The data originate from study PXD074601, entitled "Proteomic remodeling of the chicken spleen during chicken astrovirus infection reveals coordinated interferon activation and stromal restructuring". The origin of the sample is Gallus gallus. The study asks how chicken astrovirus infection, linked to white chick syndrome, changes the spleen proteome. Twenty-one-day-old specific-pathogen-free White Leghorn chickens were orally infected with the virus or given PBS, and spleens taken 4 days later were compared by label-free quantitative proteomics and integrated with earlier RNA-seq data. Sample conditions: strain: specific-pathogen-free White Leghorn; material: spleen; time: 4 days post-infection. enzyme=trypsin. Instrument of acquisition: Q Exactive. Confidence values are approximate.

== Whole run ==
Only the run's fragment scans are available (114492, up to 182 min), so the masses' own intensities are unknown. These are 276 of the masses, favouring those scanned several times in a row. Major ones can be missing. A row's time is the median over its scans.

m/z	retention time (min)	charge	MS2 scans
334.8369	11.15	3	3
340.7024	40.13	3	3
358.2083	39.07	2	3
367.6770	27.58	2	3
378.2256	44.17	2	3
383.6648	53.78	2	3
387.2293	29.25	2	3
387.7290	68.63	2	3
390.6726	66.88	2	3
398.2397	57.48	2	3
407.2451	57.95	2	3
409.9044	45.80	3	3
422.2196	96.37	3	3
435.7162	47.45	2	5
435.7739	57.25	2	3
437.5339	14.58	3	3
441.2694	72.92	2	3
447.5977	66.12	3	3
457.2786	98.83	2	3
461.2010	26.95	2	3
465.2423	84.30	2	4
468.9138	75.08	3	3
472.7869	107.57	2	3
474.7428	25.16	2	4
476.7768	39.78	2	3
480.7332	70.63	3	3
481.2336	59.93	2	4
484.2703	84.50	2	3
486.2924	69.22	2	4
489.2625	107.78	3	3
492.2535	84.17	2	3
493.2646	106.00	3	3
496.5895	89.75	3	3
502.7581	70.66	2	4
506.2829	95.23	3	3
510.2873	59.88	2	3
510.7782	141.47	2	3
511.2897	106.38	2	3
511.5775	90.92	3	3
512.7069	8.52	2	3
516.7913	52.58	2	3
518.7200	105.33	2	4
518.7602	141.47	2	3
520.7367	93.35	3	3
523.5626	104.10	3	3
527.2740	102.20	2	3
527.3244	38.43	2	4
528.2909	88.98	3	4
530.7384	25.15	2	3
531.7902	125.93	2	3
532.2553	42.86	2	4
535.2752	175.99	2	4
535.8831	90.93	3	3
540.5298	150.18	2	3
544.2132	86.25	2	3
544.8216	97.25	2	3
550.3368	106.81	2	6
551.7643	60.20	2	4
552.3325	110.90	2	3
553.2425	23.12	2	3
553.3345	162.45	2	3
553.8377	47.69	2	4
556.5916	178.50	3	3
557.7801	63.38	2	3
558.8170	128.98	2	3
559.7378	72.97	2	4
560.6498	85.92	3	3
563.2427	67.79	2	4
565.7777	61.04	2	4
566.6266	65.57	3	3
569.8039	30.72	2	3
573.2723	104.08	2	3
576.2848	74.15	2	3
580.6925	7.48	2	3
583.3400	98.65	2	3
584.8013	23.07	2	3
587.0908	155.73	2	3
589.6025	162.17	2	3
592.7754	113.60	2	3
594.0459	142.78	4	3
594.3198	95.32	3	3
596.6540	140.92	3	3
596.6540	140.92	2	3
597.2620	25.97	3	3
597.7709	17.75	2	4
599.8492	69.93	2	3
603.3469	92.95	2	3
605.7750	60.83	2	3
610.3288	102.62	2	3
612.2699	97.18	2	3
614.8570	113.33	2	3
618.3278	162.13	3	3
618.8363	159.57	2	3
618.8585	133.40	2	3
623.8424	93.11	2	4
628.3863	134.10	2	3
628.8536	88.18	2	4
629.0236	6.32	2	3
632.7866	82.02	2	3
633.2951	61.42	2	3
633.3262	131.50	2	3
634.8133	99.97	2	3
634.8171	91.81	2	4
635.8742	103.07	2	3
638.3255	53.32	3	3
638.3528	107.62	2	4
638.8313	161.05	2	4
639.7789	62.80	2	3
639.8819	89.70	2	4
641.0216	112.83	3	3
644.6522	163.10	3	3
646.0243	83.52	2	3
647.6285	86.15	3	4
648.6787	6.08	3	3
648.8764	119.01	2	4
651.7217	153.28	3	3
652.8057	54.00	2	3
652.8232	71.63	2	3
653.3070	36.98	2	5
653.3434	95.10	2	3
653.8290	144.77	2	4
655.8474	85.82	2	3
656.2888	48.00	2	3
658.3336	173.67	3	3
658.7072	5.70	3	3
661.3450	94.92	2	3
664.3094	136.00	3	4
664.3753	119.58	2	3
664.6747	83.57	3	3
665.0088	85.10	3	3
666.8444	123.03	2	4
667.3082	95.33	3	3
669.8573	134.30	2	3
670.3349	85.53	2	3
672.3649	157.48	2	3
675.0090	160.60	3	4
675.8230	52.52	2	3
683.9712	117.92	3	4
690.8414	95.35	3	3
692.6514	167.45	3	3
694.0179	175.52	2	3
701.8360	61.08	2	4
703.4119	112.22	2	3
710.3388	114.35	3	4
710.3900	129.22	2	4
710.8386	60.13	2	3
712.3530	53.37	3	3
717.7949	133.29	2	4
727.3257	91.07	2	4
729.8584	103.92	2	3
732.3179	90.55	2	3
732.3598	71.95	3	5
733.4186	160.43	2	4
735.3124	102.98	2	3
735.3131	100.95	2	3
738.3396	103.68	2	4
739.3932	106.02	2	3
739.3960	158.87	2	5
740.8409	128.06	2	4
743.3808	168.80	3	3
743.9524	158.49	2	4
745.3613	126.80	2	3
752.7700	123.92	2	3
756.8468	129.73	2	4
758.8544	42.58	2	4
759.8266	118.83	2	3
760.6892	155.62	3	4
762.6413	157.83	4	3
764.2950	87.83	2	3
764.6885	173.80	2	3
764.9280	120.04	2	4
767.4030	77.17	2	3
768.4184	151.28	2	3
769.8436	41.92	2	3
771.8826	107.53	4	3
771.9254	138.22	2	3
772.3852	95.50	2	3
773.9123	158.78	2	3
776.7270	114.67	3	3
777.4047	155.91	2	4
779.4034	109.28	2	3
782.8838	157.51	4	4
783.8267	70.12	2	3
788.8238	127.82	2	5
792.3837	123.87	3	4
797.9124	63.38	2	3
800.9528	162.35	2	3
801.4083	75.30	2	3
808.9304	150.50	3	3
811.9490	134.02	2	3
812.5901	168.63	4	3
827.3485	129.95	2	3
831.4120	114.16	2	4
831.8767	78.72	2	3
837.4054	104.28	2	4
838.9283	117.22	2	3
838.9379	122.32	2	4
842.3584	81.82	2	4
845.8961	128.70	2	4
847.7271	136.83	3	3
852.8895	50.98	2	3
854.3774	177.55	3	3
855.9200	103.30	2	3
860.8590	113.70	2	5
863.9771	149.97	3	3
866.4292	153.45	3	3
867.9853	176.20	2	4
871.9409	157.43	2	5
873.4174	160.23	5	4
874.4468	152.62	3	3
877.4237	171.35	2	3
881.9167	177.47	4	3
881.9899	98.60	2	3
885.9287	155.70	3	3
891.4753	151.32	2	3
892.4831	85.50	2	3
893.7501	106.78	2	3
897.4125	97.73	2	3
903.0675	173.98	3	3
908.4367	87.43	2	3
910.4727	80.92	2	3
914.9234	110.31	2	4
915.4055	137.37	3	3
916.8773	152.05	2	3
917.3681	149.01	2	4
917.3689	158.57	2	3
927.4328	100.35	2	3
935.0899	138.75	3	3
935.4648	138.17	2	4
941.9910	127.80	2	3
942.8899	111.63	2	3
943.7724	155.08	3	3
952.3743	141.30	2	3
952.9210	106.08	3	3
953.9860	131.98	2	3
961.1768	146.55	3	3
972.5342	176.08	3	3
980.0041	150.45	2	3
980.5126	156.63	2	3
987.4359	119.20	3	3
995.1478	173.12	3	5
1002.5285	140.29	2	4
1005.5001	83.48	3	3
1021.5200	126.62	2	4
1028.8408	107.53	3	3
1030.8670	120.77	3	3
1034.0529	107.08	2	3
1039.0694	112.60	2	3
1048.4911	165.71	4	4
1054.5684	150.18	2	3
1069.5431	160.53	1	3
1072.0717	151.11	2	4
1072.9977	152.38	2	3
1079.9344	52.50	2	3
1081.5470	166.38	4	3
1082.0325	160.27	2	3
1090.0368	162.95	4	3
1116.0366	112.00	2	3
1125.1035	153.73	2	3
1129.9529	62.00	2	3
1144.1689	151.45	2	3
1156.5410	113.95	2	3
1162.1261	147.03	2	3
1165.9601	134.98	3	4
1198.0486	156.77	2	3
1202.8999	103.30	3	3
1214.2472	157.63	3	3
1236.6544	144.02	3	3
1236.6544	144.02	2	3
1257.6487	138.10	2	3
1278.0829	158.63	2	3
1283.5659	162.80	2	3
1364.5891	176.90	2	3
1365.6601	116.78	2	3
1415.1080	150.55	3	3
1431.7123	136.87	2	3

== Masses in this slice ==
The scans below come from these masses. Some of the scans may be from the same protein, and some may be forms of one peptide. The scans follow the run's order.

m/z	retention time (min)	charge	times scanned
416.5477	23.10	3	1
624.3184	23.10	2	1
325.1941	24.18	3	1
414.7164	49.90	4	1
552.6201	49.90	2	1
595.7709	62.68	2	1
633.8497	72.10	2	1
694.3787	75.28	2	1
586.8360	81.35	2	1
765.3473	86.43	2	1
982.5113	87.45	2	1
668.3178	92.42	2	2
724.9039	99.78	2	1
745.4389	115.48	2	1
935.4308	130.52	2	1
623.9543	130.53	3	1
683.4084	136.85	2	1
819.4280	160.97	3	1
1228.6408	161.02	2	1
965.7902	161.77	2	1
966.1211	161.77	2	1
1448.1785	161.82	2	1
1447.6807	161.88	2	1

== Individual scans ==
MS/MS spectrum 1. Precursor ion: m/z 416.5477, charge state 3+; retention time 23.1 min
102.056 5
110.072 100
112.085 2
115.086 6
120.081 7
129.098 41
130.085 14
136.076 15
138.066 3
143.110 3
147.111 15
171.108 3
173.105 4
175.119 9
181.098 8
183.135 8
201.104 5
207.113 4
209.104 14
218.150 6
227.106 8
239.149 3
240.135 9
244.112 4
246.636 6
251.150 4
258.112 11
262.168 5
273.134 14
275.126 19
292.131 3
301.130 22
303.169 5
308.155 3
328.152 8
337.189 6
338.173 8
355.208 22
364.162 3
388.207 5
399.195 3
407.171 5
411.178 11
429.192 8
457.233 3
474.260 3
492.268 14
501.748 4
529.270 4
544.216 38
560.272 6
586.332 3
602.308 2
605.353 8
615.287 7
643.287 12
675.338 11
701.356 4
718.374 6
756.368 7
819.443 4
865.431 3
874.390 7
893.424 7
Interpreted peaks: y1 +K = 147.111 | y2 +A = 218.150 | y3 +H = 355.208 | y4 +H = 492.268 | y4^2+ = 246.636 | y5 +L = 605.353 | y7 +DV = 819.443 | y8^2+ +Q = 474.260 | b2 +HY = 301.130 | b3 +Q = 429.192 | b4 +D = 544.216 | b5 +V = 643.287 | b6 +L = 756.368 | b7 +H = 893.424 | y1-17 = 130.085 | b3-18 = 411.178 | a2 = 273.134 | a5 = 615.287 | a7 = 865.431 | int. HA = 209.104 | int. LH = 251.150 | int. HH = 275.126 | int. YQ = 292.131 | int. LHH = 388.207 | H immonium = 110.072 | Y immonium = 136.076
Peptide call: HYQDVLHHAK
Conf.: 0.99

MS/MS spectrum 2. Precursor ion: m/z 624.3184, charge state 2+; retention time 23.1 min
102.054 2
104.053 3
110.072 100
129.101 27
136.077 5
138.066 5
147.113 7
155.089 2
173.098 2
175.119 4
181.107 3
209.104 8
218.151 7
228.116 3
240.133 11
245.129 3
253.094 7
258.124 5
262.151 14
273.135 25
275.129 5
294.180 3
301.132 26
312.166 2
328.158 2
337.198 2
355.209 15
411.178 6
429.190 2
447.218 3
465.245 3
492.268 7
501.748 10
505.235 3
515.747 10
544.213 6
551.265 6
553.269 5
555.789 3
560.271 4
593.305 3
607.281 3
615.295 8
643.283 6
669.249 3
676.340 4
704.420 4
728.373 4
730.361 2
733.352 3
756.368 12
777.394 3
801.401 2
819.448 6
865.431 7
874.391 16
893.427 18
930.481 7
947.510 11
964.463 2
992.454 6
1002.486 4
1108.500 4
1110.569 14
Same neutral mass as scan 1, in a different charge state and at about the same time. The peaks in common include that scan's b5, b6, b7, y1, y2, y3, y4 and y7.
Interpreted peaks: y1 +K = 147.113 | y2 +A = 218.151 | y3 +H = 355.209 | y4 +H = 492.268 | y6 +VL = 704.420 | y7 +D = 819.448 | y8 +Q = 947.510 | y9 +Y = 1110.569 | y9^2+ = 555.789 | b2 +HY = 301.132 | b3 +Q = 429.190 | b4 +D = 544.213 | b5 +V = 643.283 | b6 +L = 756.368 | b7 +H = 893.427 | b7^2+ = 447.218 | b8^2+ +H = 515.747 | b9^2+ +A = 551.265 | y1-18 = 129.101 | y3-18 = 337.198 | y8-17 = 930.481 | b3-18 = 411.178 | a2 = 273.135 | a6 = 728.373 | a7 = 865.431 | int. HA-28 = 181.107 | int. HA = 209.104 | int. DVLH = 465.245 | H immonium = 110.072 | Y immonium = 136.077
Peptide call: HYQDVLHHAK
Conf.: 0.99

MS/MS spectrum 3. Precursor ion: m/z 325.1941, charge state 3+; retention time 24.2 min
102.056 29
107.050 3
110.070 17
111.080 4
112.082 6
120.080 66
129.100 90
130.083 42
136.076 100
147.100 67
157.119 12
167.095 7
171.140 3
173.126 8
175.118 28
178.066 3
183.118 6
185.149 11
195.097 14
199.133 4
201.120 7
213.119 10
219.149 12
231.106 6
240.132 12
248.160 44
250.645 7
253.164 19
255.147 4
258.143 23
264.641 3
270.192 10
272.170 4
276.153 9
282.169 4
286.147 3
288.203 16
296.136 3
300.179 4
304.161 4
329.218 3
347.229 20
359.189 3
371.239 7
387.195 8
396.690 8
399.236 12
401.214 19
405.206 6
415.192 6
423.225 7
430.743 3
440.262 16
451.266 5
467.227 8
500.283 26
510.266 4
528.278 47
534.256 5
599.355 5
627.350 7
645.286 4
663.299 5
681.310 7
Interpreted peaks: y2 +TK = 248.160 | y3 +V = 347.229 | y7^2+ = 430.743 | b2 +LR = 270.192 | b3 +E = 399.236 | b4 +E = 528.278 | b4^2+ = 264.641 | b5 +V = 627.350 | y3-18 = 329.218 | b2-17 = 253.164 | b4-18 = 510.266 | a3 = 371.239 | a4 = 500.283 | a5 = 599.355 | E immonium = 102.056
Peptide call: LREEVVTK
Conf.: 0.99

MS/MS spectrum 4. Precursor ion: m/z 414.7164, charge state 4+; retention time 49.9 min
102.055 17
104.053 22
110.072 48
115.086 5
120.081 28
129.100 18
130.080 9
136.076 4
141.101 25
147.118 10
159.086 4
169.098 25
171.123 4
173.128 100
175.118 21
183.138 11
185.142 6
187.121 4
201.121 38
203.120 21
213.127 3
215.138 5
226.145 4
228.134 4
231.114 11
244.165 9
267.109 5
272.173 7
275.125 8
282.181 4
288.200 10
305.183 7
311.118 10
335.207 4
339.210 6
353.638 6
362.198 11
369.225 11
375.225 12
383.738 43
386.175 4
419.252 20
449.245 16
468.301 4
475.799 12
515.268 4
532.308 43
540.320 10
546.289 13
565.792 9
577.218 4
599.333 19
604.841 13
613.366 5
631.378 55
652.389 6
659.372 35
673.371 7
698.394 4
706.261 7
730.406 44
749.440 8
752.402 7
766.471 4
Interpreted peaks: y1 +R = 175.118 | y2 +P = 272.173 | y5^2+ +LQR = 335.207 | y6 +P = 766.471 | y6^2+ = 383.738 | y7^2+ +A = 419.252 | y8^2+ +L = 475.799 | y9^2+ +E = 540.320 | y10^2+ +E = 604.841 | y11^2+ +H = 673.371 | y11^3+ = 449.245 | b2 +(+42.01)-MH = 311.118 | b4 +HE = 577.218 | b5 +E = 706.261 | b5^2+ = 353.638 | y5-17 = 652.389 | y6-17 = 749.440 | y6-17^2+ = 375.225 | int. LAP = 282.181 | E immonium = 102.055 | M immonium = 104.053 | H immonium = 110.072
Peptide call: (+42.01)-MHHEELAPLQRPR
Conf.: 0.99

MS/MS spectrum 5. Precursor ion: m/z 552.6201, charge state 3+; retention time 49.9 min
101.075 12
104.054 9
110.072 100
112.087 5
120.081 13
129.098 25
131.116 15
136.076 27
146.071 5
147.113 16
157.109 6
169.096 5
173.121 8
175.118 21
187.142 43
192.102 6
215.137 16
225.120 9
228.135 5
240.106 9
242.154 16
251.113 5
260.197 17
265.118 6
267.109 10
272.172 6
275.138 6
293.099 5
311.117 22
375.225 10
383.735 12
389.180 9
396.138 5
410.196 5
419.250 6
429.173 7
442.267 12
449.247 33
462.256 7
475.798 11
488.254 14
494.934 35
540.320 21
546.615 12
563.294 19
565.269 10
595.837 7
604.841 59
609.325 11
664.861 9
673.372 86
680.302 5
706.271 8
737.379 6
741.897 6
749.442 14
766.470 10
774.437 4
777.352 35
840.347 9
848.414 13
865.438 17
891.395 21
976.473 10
The same neutral mass as scan 4, at another charge and at about the same time. Shared peaks include scan 4's y6, y6^2+, y7^2+, y8^2+, y9^2+, y10^2+, y11^2+ and y11^3+.
Interpreted peaks: y1 +R = 175.118 | y2 +P = 272.172 | y6 = 766.470 | y6^2+ = 383.735 | y7^2+ +A = 419.250 | y8^2+ +L = 475.798 | y9^2+ +E = 540.320 | y10^2+ +E = 604.841 | y11^2+ +H = 673.372 | y11^3+ = 449.247 | y12^2+ +H = 741.897 | y12^3+ = 494.934 | b2 +(+42.01)-MH = 311.117 | y1-18 = 157.109 | y6-17 = 749.442 | y6-17^2+ = 375.225 | y10-18^2+ = 595.837 | y11-17^2+ = 664.861 | prec-18^3+ = 546.615 | int. AP = 169.096 | int. HE = 267.109 | M immonium = 104.054 | H immonium = 110.072 | R-17 immonium = 112.087
Peptide call: (+42.01)-MHHEELAPLQRPR
Conf.: 0.99
Apparently also in the isolation window: TLNPDFNER/2 at m/z 553.27, with b2 = 215.137 | y4 = 565.269 | y5 = 680.302 | y6 = 777.352 | y7 = 891.395

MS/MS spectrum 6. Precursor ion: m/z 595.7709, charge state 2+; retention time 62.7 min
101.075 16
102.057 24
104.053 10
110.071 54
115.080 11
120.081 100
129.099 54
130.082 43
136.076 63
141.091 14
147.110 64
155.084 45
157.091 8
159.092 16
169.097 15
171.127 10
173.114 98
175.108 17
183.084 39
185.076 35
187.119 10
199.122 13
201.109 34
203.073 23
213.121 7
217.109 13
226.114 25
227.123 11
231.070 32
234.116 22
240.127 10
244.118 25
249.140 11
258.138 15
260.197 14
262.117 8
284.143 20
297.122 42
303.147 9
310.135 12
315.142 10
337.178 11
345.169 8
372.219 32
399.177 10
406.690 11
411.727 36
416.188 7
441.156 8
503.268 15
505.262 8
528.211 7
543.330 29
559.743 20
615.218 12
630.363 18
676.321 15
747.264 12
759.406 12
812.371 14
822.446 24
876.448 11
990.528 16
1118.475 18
Interpreted peaks: y2 +IK = 260.197 | y4 +PW = 543.330 | y5 +S = 630.363 | y6 +E = 759.406 | E immonium = 102.057 | W immonium = 159.092
Peptide call: DDSNESPWIK
Conf.: 0.90

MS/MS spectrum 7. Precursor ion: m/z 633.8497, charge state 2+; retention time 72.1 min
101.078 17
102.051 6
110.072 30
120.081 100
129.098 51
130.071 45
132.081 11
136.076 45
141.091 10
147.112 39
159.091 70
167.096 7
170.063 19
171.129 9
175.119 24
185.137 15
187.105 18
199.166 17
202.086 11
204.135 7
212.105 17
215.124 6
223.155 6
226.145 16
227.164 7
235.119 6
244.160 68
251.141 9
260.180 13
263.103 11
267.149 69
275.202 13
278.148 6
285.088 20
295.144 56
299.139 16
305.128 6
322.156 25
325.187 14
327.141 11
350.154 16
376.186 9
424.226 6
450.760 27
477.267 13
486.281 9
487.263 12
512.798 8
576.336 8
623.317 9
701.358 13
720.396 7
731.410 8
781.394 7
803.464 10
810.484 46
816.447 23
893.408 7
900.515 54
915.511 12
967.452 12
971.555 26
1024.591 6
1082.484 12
Interpreted peaks: y1 +K = 147.112 | y4 +SDK = 477.267 | y5 +V = 576.336 | y7 +NL = 803.464 | y8 +P = 900.515 | y8^2+ = 450.760 | y9 +A = 971.555 | y9^2+ = 486.281 | b2 +FF = 295.144 | a2 = 267.149 | int. PNL = 325.187 | F immonium = 120.081
Peptide call: FFAPNLVSDKK via the M+1 peak
Conf.: 0.99

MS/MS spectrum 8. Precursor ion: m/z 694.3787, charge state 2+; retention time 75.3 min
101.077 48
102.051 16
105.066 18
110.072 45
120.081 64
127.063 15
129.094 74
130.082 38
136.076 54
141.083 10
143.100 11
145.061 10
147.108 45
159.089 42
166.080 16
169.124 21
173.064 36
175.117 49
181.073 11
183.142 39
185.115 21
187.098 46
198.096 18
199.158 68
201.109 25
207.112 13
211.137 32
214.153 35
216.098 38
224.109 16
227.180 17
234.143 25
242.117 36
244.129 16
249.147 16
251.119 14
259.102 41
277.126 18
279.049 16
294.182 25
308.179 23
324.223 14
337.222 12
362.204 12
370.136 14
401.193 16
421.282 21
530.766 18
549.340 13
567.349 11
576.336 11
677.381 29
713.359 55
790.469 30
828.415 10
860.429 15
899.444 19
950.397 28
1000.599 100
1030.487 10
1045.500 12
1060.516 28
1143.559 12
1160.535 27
Interpreted peaks: y2 +SK = 234.143 | y3 +Q = 362.204 | y5 +TL = 576.336 | y6 +T = 677.381 | y7 +L = 790.469 | y9 +PI = 1000.599 | b4-18 = 370.136 | a2 = 145.061
Peptide call: GDSQPILTTLQSK
Conf.: 0.90

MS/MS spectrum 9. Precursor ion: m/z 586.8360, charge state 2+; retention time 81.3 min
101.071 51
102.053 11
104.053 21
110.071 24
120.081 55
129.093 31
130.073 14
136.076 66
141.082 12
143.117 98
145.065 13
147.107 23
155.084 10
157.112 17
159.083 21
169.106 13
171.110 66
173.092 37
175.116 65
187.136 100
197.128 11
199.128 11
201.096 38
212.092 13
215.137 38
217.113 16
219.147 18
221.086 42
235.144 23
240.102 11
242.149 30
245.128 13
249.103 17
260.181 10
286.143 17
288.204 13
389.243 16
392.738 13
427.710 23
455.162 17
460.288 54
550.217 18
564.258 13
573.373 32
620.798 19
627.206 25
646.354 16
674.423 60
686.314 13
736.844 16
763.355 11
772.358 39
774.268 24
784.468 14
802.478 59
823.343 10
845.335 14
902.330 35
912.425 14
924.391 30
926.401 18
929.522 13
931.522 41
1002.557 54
Interpreted peaks: y1 +R = 175.116 | y2 +L = 288.204 | y3 +T = 389.243 | y4 +A = 460.288 | y5 +I = 573.373 | y6 +T = 674.423 | y7 +Q = 802.478 | y8 +E = 931.522 | y9 +A = 1002.557 | b2 +GI = 171.110 | b3 +A = 242.149 | y7-18 = 784.468 | y7-18^2+ = 392.738 | a2 = 143.117 | Q immonium = 101.071
Peptide call: GIAEQTIATLR
Conf.: 0.99

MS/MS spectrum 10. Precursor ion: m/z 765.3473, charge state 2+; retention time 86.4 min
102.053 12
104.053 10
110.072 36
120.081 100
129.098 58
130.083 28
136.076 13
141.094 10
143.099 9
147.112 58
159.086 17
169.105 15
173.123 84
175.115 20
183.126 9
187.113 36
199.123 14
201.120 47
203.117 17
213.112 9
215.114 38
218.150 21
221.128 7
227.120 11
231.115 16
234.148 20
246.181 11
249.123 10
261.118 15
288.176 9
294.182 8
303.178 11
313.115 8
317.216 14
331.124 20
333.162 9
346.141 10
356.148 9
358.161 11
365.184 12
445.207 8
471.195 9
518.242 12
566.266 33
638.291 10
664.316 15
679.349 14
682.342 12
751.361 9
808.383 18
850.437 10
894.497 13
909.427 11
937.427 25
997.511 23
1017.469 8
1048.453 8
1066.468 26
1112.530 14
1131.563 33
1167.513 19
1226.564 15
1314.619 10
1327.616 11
Interpreted peaks: y1 +K = 147.112 | y2 +S = 234.148 | y3 +M = 365.184 | y5 +SN = 566.266 | y6 +I = 679.349 | y7 +E = 808.383 | y8 +E = 937.427 | y9 +E = 1066.468 | y10 +T = 1167.513 | y9-18 = 1048.453 | b4-18 = 445.207 | M immonium = 104.053 | F immonium = 120.081
Peptide call: VDFTEEEISNMSK via the M+1 peak
Conf.: 0.99

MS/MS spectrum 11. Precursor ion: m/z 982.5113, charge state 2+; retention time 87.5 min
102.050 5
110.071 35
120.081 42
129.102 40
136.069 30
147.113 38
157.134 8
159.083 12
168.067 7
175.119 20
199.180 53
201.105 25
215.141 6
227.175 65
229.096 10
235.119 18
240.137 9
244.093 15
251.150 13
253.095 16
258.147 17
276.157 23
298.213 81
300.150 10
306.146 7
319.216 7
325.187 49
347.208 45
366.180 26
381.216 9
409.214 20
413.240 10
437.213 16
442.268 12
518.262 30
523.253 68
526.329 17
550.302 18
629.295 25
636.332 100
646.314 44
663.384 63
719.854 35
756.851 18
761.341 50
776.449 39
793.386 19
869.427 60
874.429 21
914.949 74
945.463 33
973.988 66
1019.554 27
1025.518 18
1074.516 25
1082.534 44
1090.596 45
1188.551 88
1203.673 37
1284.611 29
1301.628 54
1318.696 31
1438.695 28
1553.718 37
Interpreted peaks: y1 +K = 147.113 | y2 +E = 276.157 | y5 +GNA = 518.262 | y6 +Q = 646.314 | y7 +D = 761.341 | y8 +I = 874.429 | y9 +A = 945.463 | y10 +E = 1074.516 | y11 +N = 1188.551 | y12 +I = 1301.628 | y13 +H = 1438.695 | y13^2+ = 719.854 | y14 +D = 1553.718 | y16^2+ +AI = 869.427 | b2 +II = 227.175 | b3 +A = 298.213 | b5 +ID = 526.329 | b6 +H = 663.384 | b9 +INE = 1019.554 | b10 +A = 1090.596 | b11 +I = 1203.673 | b12 +D = 1318.696 | y1-18 = 129.102 | y2-18 = 258.147 | y6-17 = 629.295 | y12-17 = 1284.611 | a2 = 199.180 | prec-17^2+ = 973.988 | int. NE = 244.093 | int. HI = 251.150 | int. DH = 253.095 | int. IDH = 366.180 | int. IAID = 413.240 | int. AIDH = 437.213 | H immonium = 110.071
Peptide call: IIAIDHINEAIDQGNAEK
Conf.: 0.99

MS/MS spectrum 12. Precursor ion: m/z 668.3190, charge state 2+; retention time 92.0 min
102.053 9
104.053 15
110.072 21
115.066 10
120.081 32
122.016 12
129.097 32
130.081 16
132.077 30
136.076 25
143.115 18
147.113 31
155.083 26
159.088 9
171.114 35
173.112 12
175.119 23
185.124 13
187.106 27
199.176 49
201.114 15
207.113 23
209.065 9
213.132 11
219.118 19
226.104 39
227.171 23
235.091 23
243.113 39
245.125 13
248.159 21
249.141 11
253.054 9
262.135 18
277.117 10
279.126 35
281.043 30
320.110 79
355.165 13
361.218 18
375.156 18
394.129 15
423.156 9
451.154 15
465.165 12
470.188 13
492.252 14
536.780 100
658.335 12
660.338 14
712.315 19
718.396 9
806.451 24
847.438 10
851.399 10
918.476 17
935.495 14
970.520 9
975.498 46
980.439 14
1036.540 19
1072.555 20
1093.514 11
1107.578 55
Interpreted peaks: y1 +K = 147.113 | y2 +D = 262.135 | y4 +MV = 492.252 | y7 +EMV = 851.399 | y8 +E = 980.439 | y9 +L = 1093.514 | b2 +NQ = 243.113 | M immonium = 104.053
Peptide call: NQLEEMVMVDK
Conf.: 0.85
Apparently also in the isolation window: LC(+45.99)PGAEDLEITK/2 at m/z 667.82, with y2 = 248.159 | y6 = 718.396 | y7 = 847.438 | y8 = 918.476 | y9 = 975.498 | y10 = 1072.555

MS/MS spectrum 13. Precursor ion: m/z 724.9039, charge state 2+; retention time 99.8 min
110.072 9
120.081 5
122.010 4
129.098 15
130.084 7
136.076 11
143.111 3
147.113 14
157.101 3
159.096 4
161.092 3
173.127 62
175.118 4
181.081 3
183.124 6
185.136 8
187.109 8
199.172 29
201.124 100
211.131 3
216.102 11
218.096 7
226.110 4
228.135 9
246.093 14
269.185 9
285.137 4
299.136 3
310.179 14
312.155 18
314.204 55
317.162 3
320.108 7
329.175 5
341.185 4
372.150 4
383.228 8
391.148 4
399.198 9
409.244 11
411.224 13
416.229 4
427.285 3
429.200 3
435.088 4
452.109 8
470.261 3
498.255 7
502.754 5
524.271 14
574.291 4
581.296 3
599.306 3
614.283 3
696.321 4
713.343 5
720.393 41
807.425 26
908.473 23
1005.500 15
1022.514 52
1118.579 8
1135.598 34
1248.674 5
Interpreted peaks: y1 +K = 147.113 | y2 +Y = 310.179 | y3 +V = 409.244 | y4 +D = 524.271 | y6 +PV = 720.393 | y7 +S = 807.425 | y8 +T = 908.473 | y9 +N = 1022.514 | y10 +I = 1135.598 | y11 +I = 1248.674 | b2 +SL = 201.124 | b3 +I = 314.204 | y1-17 = 130.084 | y9-18^2+ = 502.754 | y10-17 = 1118.579 | a2 = 173.127 | int. IN = 228.135 | int. PVD = 312.155 | int. PVDV = 411.224 | Y immonium = 136.076
Peptide call: SLIINTSPVDVYK
Conf.: 0.99

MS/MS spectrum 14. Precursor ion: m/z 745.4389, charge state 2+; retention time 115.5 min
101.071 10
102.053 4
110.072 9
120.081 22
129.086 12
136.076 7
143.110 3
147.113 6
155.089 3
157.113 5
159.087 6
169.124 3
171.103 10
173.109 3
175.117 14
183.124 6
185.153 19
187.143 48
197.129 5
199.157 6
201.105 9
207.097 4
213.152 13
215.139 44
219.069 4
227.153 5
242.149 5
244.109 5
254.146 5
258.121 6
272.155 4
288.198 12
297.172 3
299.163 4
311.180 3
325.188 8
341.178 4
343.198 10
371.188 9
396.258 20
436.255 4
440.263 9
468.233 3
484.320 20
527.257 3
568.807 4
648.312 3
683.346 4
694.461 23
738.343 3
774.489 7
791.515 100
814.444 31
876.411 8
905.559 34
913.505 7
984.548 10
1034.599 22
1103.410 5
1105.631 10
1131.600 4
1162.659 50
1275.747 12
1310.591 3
Interpreted peaks: y1 +R = 175.117 | y2 +L = 288.198 | y4 +PV = 484.320 | y6 +PL = 694.461 | y7 +P = 791.515 | y7^2+ = 396.258 | y8 +N = 905.559 | y9 +E = 1034.599 | y10 +A = 1105.631 | y11 +G = 1162.659 | y12 +I = 1275.747 | b2 +TL = 215.139 | y7-17 = 774.489 | b2-18 = 197.129 | a2 = 187.143 | int. IGA = 242.149
Peptide call: TLIGAENPPLPVLR
Conf.: 0.99

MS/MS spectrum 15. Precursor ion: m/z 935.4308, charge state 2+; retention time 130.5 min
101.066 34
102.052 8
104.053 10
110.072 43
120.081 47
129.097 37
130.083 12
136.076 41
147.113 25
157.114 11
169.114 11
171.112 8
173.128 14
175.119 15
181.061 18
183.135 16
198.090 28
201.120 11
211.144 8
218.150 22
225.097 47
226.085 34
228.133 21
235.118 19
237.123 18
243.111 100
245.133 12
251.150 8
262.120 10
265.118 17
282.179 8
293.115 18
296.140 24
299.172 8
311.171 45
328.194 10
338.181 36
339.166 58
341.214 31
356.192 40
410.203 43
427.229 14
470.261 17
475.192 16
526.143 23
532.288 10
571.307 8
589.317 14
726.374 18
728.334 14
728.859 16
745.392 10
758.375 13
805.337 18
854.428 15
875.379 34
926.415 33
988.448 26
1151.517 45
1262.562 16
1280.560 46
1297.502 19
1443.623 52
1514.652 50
Interpreted peaks: y1 +K = 147.113 | y2 +A = 218.150 | y5 +LEE = 589.317 | y6 +H = 726.374 | y7 +C(+45.99) = 875.379 | y8 +L = 988.448 | y9 +Y = 1151.517 | y10 +E = 1280.560 | y11 +Y = 1443.623 | y12 +A = 1514.652 | b2 +QN = 243.111 | b3 +I = 356.192 | b4 +A = 427.229 | y2-17 = 201.120 | y5-18 = 571.307 | y10-18 = 1262.562 | b2-18 = 225.097 | b2-17 = 226.085 | b3-18 = 338.181 | b3-17 = 339.166 | b4-17 = 410.203 | a3 = 328.194 | prec-18^2+ = 926.415 | int. NI = 228.133 | int. HL = 251.150 | int. YE-28 = 265.118 | int. YE = 293.115 | int. NIA = 299.172 | H immonium = 110.072 | Y immonium = 136.076
Peptide call: QNIAYEYLC(+45.99)HLEEAK
Conf.: 0.99

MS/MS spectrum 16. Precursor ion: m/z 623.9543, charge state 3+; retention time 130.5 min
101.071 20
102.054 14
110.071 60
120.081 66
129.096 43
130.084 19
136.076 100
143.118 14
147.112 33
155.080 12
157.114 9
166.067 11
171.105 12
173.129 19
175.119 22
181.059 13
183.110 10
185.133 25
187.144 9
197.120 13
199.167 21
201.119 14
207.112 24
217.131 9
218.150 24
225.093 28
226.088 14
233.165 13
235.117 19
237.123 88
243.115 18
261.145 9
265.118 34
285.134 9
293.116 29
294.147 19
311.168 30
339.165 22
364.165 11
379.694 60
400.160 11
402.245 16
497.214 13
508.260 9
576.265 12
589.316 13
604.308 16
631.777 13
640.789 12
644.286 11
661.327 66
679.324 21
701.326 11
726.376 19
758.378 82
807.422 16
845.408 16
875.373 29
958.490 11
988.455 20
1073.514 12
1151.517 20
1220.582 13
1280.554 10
The same neutral mass as scan 15, in a different charge state and at about the same time. Recurring here: scan 15's y1, y2, y5, y6, y7, y8, y9 and y10.
Interpreted peaks: y1 +K = 147.112 | y2 +A = 218.150 | y5 +LEE = 589.316 | y6 +H = 726.376 | y7 +C(+45.99) = 875.373 | y8 +L = 988.455 | y9 +Y = 1151.517 | y9^2+ = 576.265 | y10 +E = 1280.554 | y10^2+ = 640.789 | y1-17 = 130.084 | y2-17 = 201.119 | y10-18^2+ = 631.777 | b3-17 = 339.165 | b6-18 = 701.326 | a1 = 101.071 | E immonium = 102.054 | H immonium = 110.071 | Y immonium = 136.076
Peptide call: QNIAYEYLC(+45.99)HLEEAK
Conf.: 0.99

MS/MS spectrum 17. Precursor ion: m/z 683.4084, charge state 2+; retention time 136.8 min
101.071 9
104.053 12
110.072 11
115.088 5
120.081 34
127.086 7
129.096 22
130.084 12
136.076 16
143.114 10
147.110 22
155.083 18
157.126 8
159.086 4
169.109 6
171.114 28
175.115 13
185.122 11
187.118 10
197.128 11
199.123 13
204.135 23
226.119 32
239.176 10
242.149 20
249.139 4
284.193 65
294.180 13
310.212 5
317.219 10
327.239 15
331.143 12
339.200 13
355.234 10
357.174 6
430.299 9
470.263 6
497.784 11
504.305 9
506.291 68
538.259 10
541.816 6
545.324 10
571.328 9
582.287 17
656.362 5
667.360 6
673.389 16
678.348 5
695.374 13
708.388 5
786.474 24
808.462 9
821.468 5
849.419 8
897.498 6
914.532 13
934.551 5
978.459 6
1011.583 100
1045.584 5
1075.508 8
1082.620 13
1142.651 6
Interpreted peaks: y2 +GK = 204.135 | y3 +L = 317.219 | y4 +L = 430.299 | y5 +D = 545.324 | y6 +Q = 673.389 | y7 +I = 786.474 | y8 +Q = 914.532 | y9 +P = 1011.583 | y9^2+ = 506.291 | y10 +A = 1082.620 | y10^2+ = 541.816 | b2 +LG = 171.114 | b3 +L = 284.193 | b4 +A = 355.234 | y1-17 = 130.084 | y6-17 = 656.362 | y8-17 = 897.498 | y9-17^2+ = 497.784 | a4 = 327.239 | int. PQ = 226.119 | int. QI = 242.149 | int. PQI = 339.200 | int. IQD = 357.174 | int. IQDL = 470.263 | int. PQIQD = 582.287 | int. PQIQDL = 695.374 | Q immonium = 101.071
Peptide call: LGLAPQIQDLLGK
Conf.: 0.99

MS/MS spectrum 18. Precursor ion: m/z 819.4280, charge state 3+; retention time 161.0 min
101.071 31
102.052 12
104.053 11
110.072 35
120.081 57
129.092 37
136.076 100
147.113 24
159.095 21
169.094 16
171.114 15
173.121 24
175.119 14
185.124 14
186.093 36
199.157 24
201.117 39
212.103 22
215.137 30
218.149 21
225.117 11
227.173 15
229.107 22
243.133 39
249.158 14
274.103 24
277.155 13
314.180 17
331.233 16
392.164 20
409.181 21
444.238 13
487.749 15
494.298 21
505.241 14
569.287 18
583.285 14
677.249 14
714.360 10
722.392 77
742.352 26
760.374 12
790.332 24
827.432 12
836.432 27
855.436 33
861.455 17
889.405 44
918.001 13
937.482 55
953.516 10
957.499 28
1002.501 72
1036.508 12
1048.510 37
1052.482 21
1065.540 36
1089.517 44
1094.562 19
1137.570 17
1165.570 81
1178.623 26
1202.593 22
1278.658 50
Interpreted peaks: y1 +K = 147.113 | y2 +A = 218.149 | y3 +L = 331.233 | y4 +Y = 494.298 | y6 +PM = 722.392 | y7 +N = 836.432 | y8 +T = 937.482 | y9 +Q = 1065.540 | y10 +L = 1178.623 | b2 +LE = 243.133 | b6 = 742.352 | b7 +L = 855.436 | b8 +F = 1002.501 | b9 +Y = 1165.570 | b9^2+ = 583.285 | b10 +L = 1278.658 | y9-17 = 1048.510 | a2 = 215.137 | a6 = 714.360 | a9 = 1137.570 | int. NP = 212.103 | int. LL = 227.173 | int. YL-28 = 249.158 | int. YL = 277.155 | int. PMY = 392.164 | Q immonium = 101.071 | M immonium = 104.053 | H immonium = 110.072 | F immonium = 120.081 | Y immonium = 136.076
Peptide call: LEAYQHLFYLLQTNPMYLAK
Conf.: 0.99

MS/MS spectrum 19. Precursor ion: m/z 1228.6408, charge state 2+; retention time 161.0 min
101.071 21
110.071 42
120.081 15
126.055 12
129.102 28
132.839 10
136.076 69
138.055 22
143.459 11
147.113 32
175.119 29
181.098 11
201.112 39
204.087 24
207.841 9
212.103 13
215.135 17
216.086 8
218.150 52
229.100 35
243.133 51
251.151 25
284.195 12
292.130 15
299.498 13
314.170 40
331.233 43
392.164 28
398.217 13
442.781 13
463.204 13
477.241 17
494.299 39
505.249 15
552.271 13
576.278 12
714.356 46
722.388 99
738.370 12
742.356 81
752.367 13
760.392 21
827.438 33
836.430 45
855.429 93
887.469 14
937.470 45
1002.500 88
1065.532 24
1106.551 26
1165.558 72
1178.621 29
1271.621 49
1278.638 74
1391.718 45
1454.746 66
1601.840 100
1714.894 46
The same neutral mass as scan 18, in a different charge state and at about the same time. The peaks in common include scan 18's y2, y3, y4, y6, y7, y8, y9 and y10.
Interpreted peaks: y1 +K = 147.113 | y2 +A = 218.150 | y3 +L = 331.233 | y4 +Y = 494.299 | y6 +PM = 722.388 | y7 +N = 836.430 | y8 +T = 937.470 | y9 +Q = 1065.532 | y10 +L = 1178.621 | y12 +YL = 1454.746 | y13 +F = 1601.840 | y14 +L = 1714.894 | b2 +LE = 243.133 | b3 +A = 314.170 | b4 +Y = 477.241 | b6 +QH = 742.356 | b7 +L = 855.429 | b8 +F = 1002.500 | b9 +Y = 1165.558 | b10 +L = 1278.638 | b11 +L = 1391.718 | b12^2+ +Q = 760.392 | y1-18 = 129.102 | a6 = 714.356 | a7 = 827.438 | int. NP = 212.103 | int. PM = 229.100 | int. HL = 251.151 | int. YQ = 292.130 | int. PMY = 392.164 | int. HLF = 398.217 | int. PMYL = 505.249 | int. PMYLA = 576.278 | Q immonium = 101.071 | H immonium = 110.071 | F immonium = 120.081 | Y immonium = 136.076
Peptide call: LEAYQHLFYLLQTNPMYLAK
Conf.: 0.99

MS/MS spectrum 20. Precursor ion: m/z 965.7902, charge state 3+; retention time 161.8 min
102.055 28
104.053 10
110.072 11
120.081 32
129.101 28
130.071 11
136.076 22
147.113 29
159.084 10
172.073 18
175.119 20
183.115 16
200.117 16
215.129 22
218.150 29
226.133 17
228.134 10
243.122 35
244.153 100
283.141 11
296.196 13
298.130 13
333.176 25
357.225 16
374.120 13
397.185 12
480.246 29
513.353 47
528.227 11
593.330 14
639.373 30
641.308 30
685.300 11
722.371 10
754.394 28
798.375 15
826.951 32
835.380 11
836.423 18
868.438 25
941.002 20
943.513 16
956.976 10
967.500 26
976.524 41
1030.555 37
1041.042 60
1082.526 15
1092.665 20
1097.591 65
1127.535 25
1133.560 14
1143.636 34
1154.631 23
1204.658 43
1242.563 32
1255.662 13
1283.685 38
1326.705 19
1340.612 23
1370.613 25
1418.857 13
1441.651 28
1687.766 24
Interpreted peaks: y1 +K = 147.113 | y2 +A = 218.150 | y3 +D = 333.176 | y4 +F = 480.246 | y5 +L = 593.330 | y6 +E = 722.371 | y7 +N = 836.423 | y9 +YQ = 1127.535 | y10 +D = 1242.563 | y11 +Q = 1370.613 | y12 +A = 1441.651 | b4 = 397.185 | b5 +M = 528.227 | b6 +L = 641.308 | b7 +L = 754.394 | b8 +N = 868.438 | b9 +V = 967.500 | b10 +D = 1082.526 | b12 +EE = 1340.612 | y1-18 = 129.101 | int. PNA = 283.141 | int. DEE = 374.120 | E immonium = 102.055 | M immonium = 104.053 | F immonium = 120.081 | Y immonium = 136.076
Peptide call: NPNAMLLNVDEELAQDYQNELFDAK via the M+1 peak
Conf.: 0.99

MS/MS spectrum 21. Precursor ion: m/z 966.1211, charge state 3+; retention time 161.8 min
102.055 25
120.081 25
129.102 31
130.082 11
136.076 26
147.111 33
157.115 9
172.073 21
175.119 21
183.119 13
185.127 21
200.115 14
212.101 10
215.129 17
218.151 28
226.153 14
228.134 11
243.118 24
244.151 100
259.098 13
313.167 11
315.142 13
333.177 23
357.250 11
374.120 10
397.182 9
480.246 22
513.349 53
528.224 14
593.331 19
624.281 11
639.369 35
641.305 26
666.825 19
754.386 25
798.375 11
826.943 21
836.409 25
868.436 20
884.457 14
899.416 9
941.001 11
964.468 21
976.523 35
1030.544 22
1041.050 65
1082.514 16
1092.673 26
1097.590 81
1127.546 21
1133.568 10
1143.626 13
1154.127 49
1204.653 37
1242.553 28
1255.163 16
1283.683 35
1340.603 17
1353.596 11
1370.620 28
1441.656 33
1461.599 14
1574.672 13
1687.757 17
Interpreted peaks: y1 +K = 147.111 | y2 +A = 218.151 | y3 +D = 333.177 | y4 +F = 480.246 | y5 +L = 593.331 | y7 +NE = 836.409 | y8 +Q = 964.468 | y9 +Y = 1127.546 | y10 +D = 1242.553 | y11 +Q = 1370.620 | y12 +A = 1441.656 | b2 +NP = 212.101 | b4 +NA = 397.182 | b5 +M = 528.224 | b6 +L = 641.305 | b7 +L = 754.386 | b8 +N = 868.436 | b10 +VD = 1082.514 | b12 +EE = 1340.603 | y1-18 = 129.102 | y11-17 = 1353.596 | b6-17 = 624.281 | int. DEE = 374.120 | E immonium = 102.055 | F immonium = 120.081 | Y immonium = 136.076
Peptide call: NPNAMLLNVDEELAQDYQNELFDAK via the M+2 peak
Conf.: 0.99

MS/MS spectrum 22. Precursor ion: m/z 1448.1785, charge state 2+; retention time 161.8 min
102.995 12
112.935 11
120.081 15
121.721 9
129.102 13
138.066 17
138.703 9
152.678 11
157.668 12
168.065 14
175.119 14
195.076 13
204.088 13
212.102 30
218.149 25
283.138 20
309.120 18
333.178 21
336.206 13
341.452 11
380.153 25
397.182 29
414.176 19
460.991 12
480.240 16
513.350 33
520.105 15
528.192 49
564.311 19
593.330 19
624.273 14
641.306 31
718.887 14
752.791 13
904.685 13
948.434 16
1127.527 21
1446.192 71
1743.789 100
Interpreted peaks: y2 +AK = 218.149 | y3 +D = 333.178 | y4 +F = 480.240 | y5 +L = 593.330 | y9 = 1127.527 | b2 +NP = 212.102 | b4 +NA = 397.182 | b6 +ML = 641.306 | y1-18 = 129.102 | b2-17 = 195.076 | b3-17 = 309.120 | b4-17 = 380.153 | b6-17 = 624.273 | int. PNA = 283.138 | F immonium = 120.081
Peptide call: NPNAMLLNVDEELAQDYQNELFDAK via the M+1 peak
Conf.: 0.85

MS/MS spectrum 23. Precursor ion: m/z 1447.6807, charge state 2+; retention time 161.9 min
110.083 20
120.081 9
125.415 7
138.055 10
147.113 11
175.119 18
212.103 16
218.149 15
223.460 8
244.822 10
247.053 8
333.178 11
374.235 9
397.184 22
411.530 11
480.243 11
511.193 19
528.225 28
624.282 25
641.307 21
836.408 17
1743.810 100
Interpreted peaks: y1 +K = 147.113 | y2 +A = 218.149 | y3 +D = 333.178 | y4 +F = 480.243 | y7 +NEL = 836.408 | b2 +NP = 212.103 | b4 +NA = 397.184 | b5 +M = 528.225 | b6 +L = 641.307 | b5-17 = 511.193 | b6-17 = 624.282 | F immonium = 120.081
Peptide call: NPNAMLLNVDEELAQDYQNELFDAK
Conf.: 0.90

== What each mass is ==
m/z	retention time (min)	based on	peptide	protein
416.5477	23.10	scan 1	HYQDVLHHAK	IQGAP2
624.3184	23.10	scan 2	HYQDVLHHAK	IQGAP2
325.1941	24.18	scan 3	LREEVVTK	IQGAP2
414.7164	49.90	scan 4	(+42.01)-MHHEELAPLQRPR	IQGAP2
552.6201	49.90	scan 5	(+42.01)-MHHEELAPLQRPR	IQGAP2
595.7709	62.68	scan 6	DDSNESPWIK	IQGAP2
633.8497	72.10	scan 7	FFAPNLVSDKK via the M+1 peak	IQGAP2
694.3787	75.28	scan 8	GDSQPILTTLQSK	IQGAP2
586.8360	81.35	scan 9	GIAEQTIATLR	IQGAP2
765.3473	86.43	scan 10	VDFTEEEISNMSK via the M+1 peak	IQGAP2
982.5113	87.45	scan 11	IIAIDHINEAIDQGNAEK	IQGAP2
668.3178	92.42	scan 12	NQLEEMVMVDK	IQGAP2
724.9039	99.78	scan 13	SLIINTSPVDVYK	IQGAP2
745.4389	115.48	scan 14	TLIGAENPPLPVLR	IQGAP2
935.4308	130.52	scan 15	QNIAYEYLC(+45.99)HLEEAK	IQGAP2
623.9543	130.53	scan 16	QNIAYEYLC(+45.99)HLEEAK	IQGAP2
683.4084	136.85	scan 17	LGLAPQIQDLLGK	IQGAP2
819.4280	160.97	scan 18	LEAYQHLFYLLQTNPMYLAK	IQGAP2
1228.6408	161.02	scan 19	LEAYQHLFYLLQTNPMYLAK	IQGAP2
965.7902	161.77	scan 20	NPNAMLLNVDEELAQDYQNELFDAK via the M+1 peak	IQGAP2
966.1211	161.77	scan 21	NPNAMLLNVDEELAQDYQNELFDAK via the M+2 peak	IQGAP2
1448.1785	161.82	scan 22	NPNAMLLNVDEELAQDYQNELFDAK via the M+1 peak	IQGAP2
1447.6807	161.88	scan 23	NPNAMLLNVDEELAQDYQNELFDAK	IQGAP2

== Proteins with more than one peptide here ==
- Scans 1, 2, 3, 4, 5, 6, 7, 8, 9, 10, 11, 12, 13, 14, 15, 16, 17, 18, 19, 20, 21, 22 and 23: 16 peptides of IQ motif containing GTPase activating protein 2 (IQGAP2, A0A8V0Y7K9). These scans cover residues 1-13, 34-48, 81-91, 159-184, 228-263, 539-556, 578-587, 637-649, 676-685, 855-868, 890-897, 941-951, 965-984 and 1080-1092 of its 1660 residues.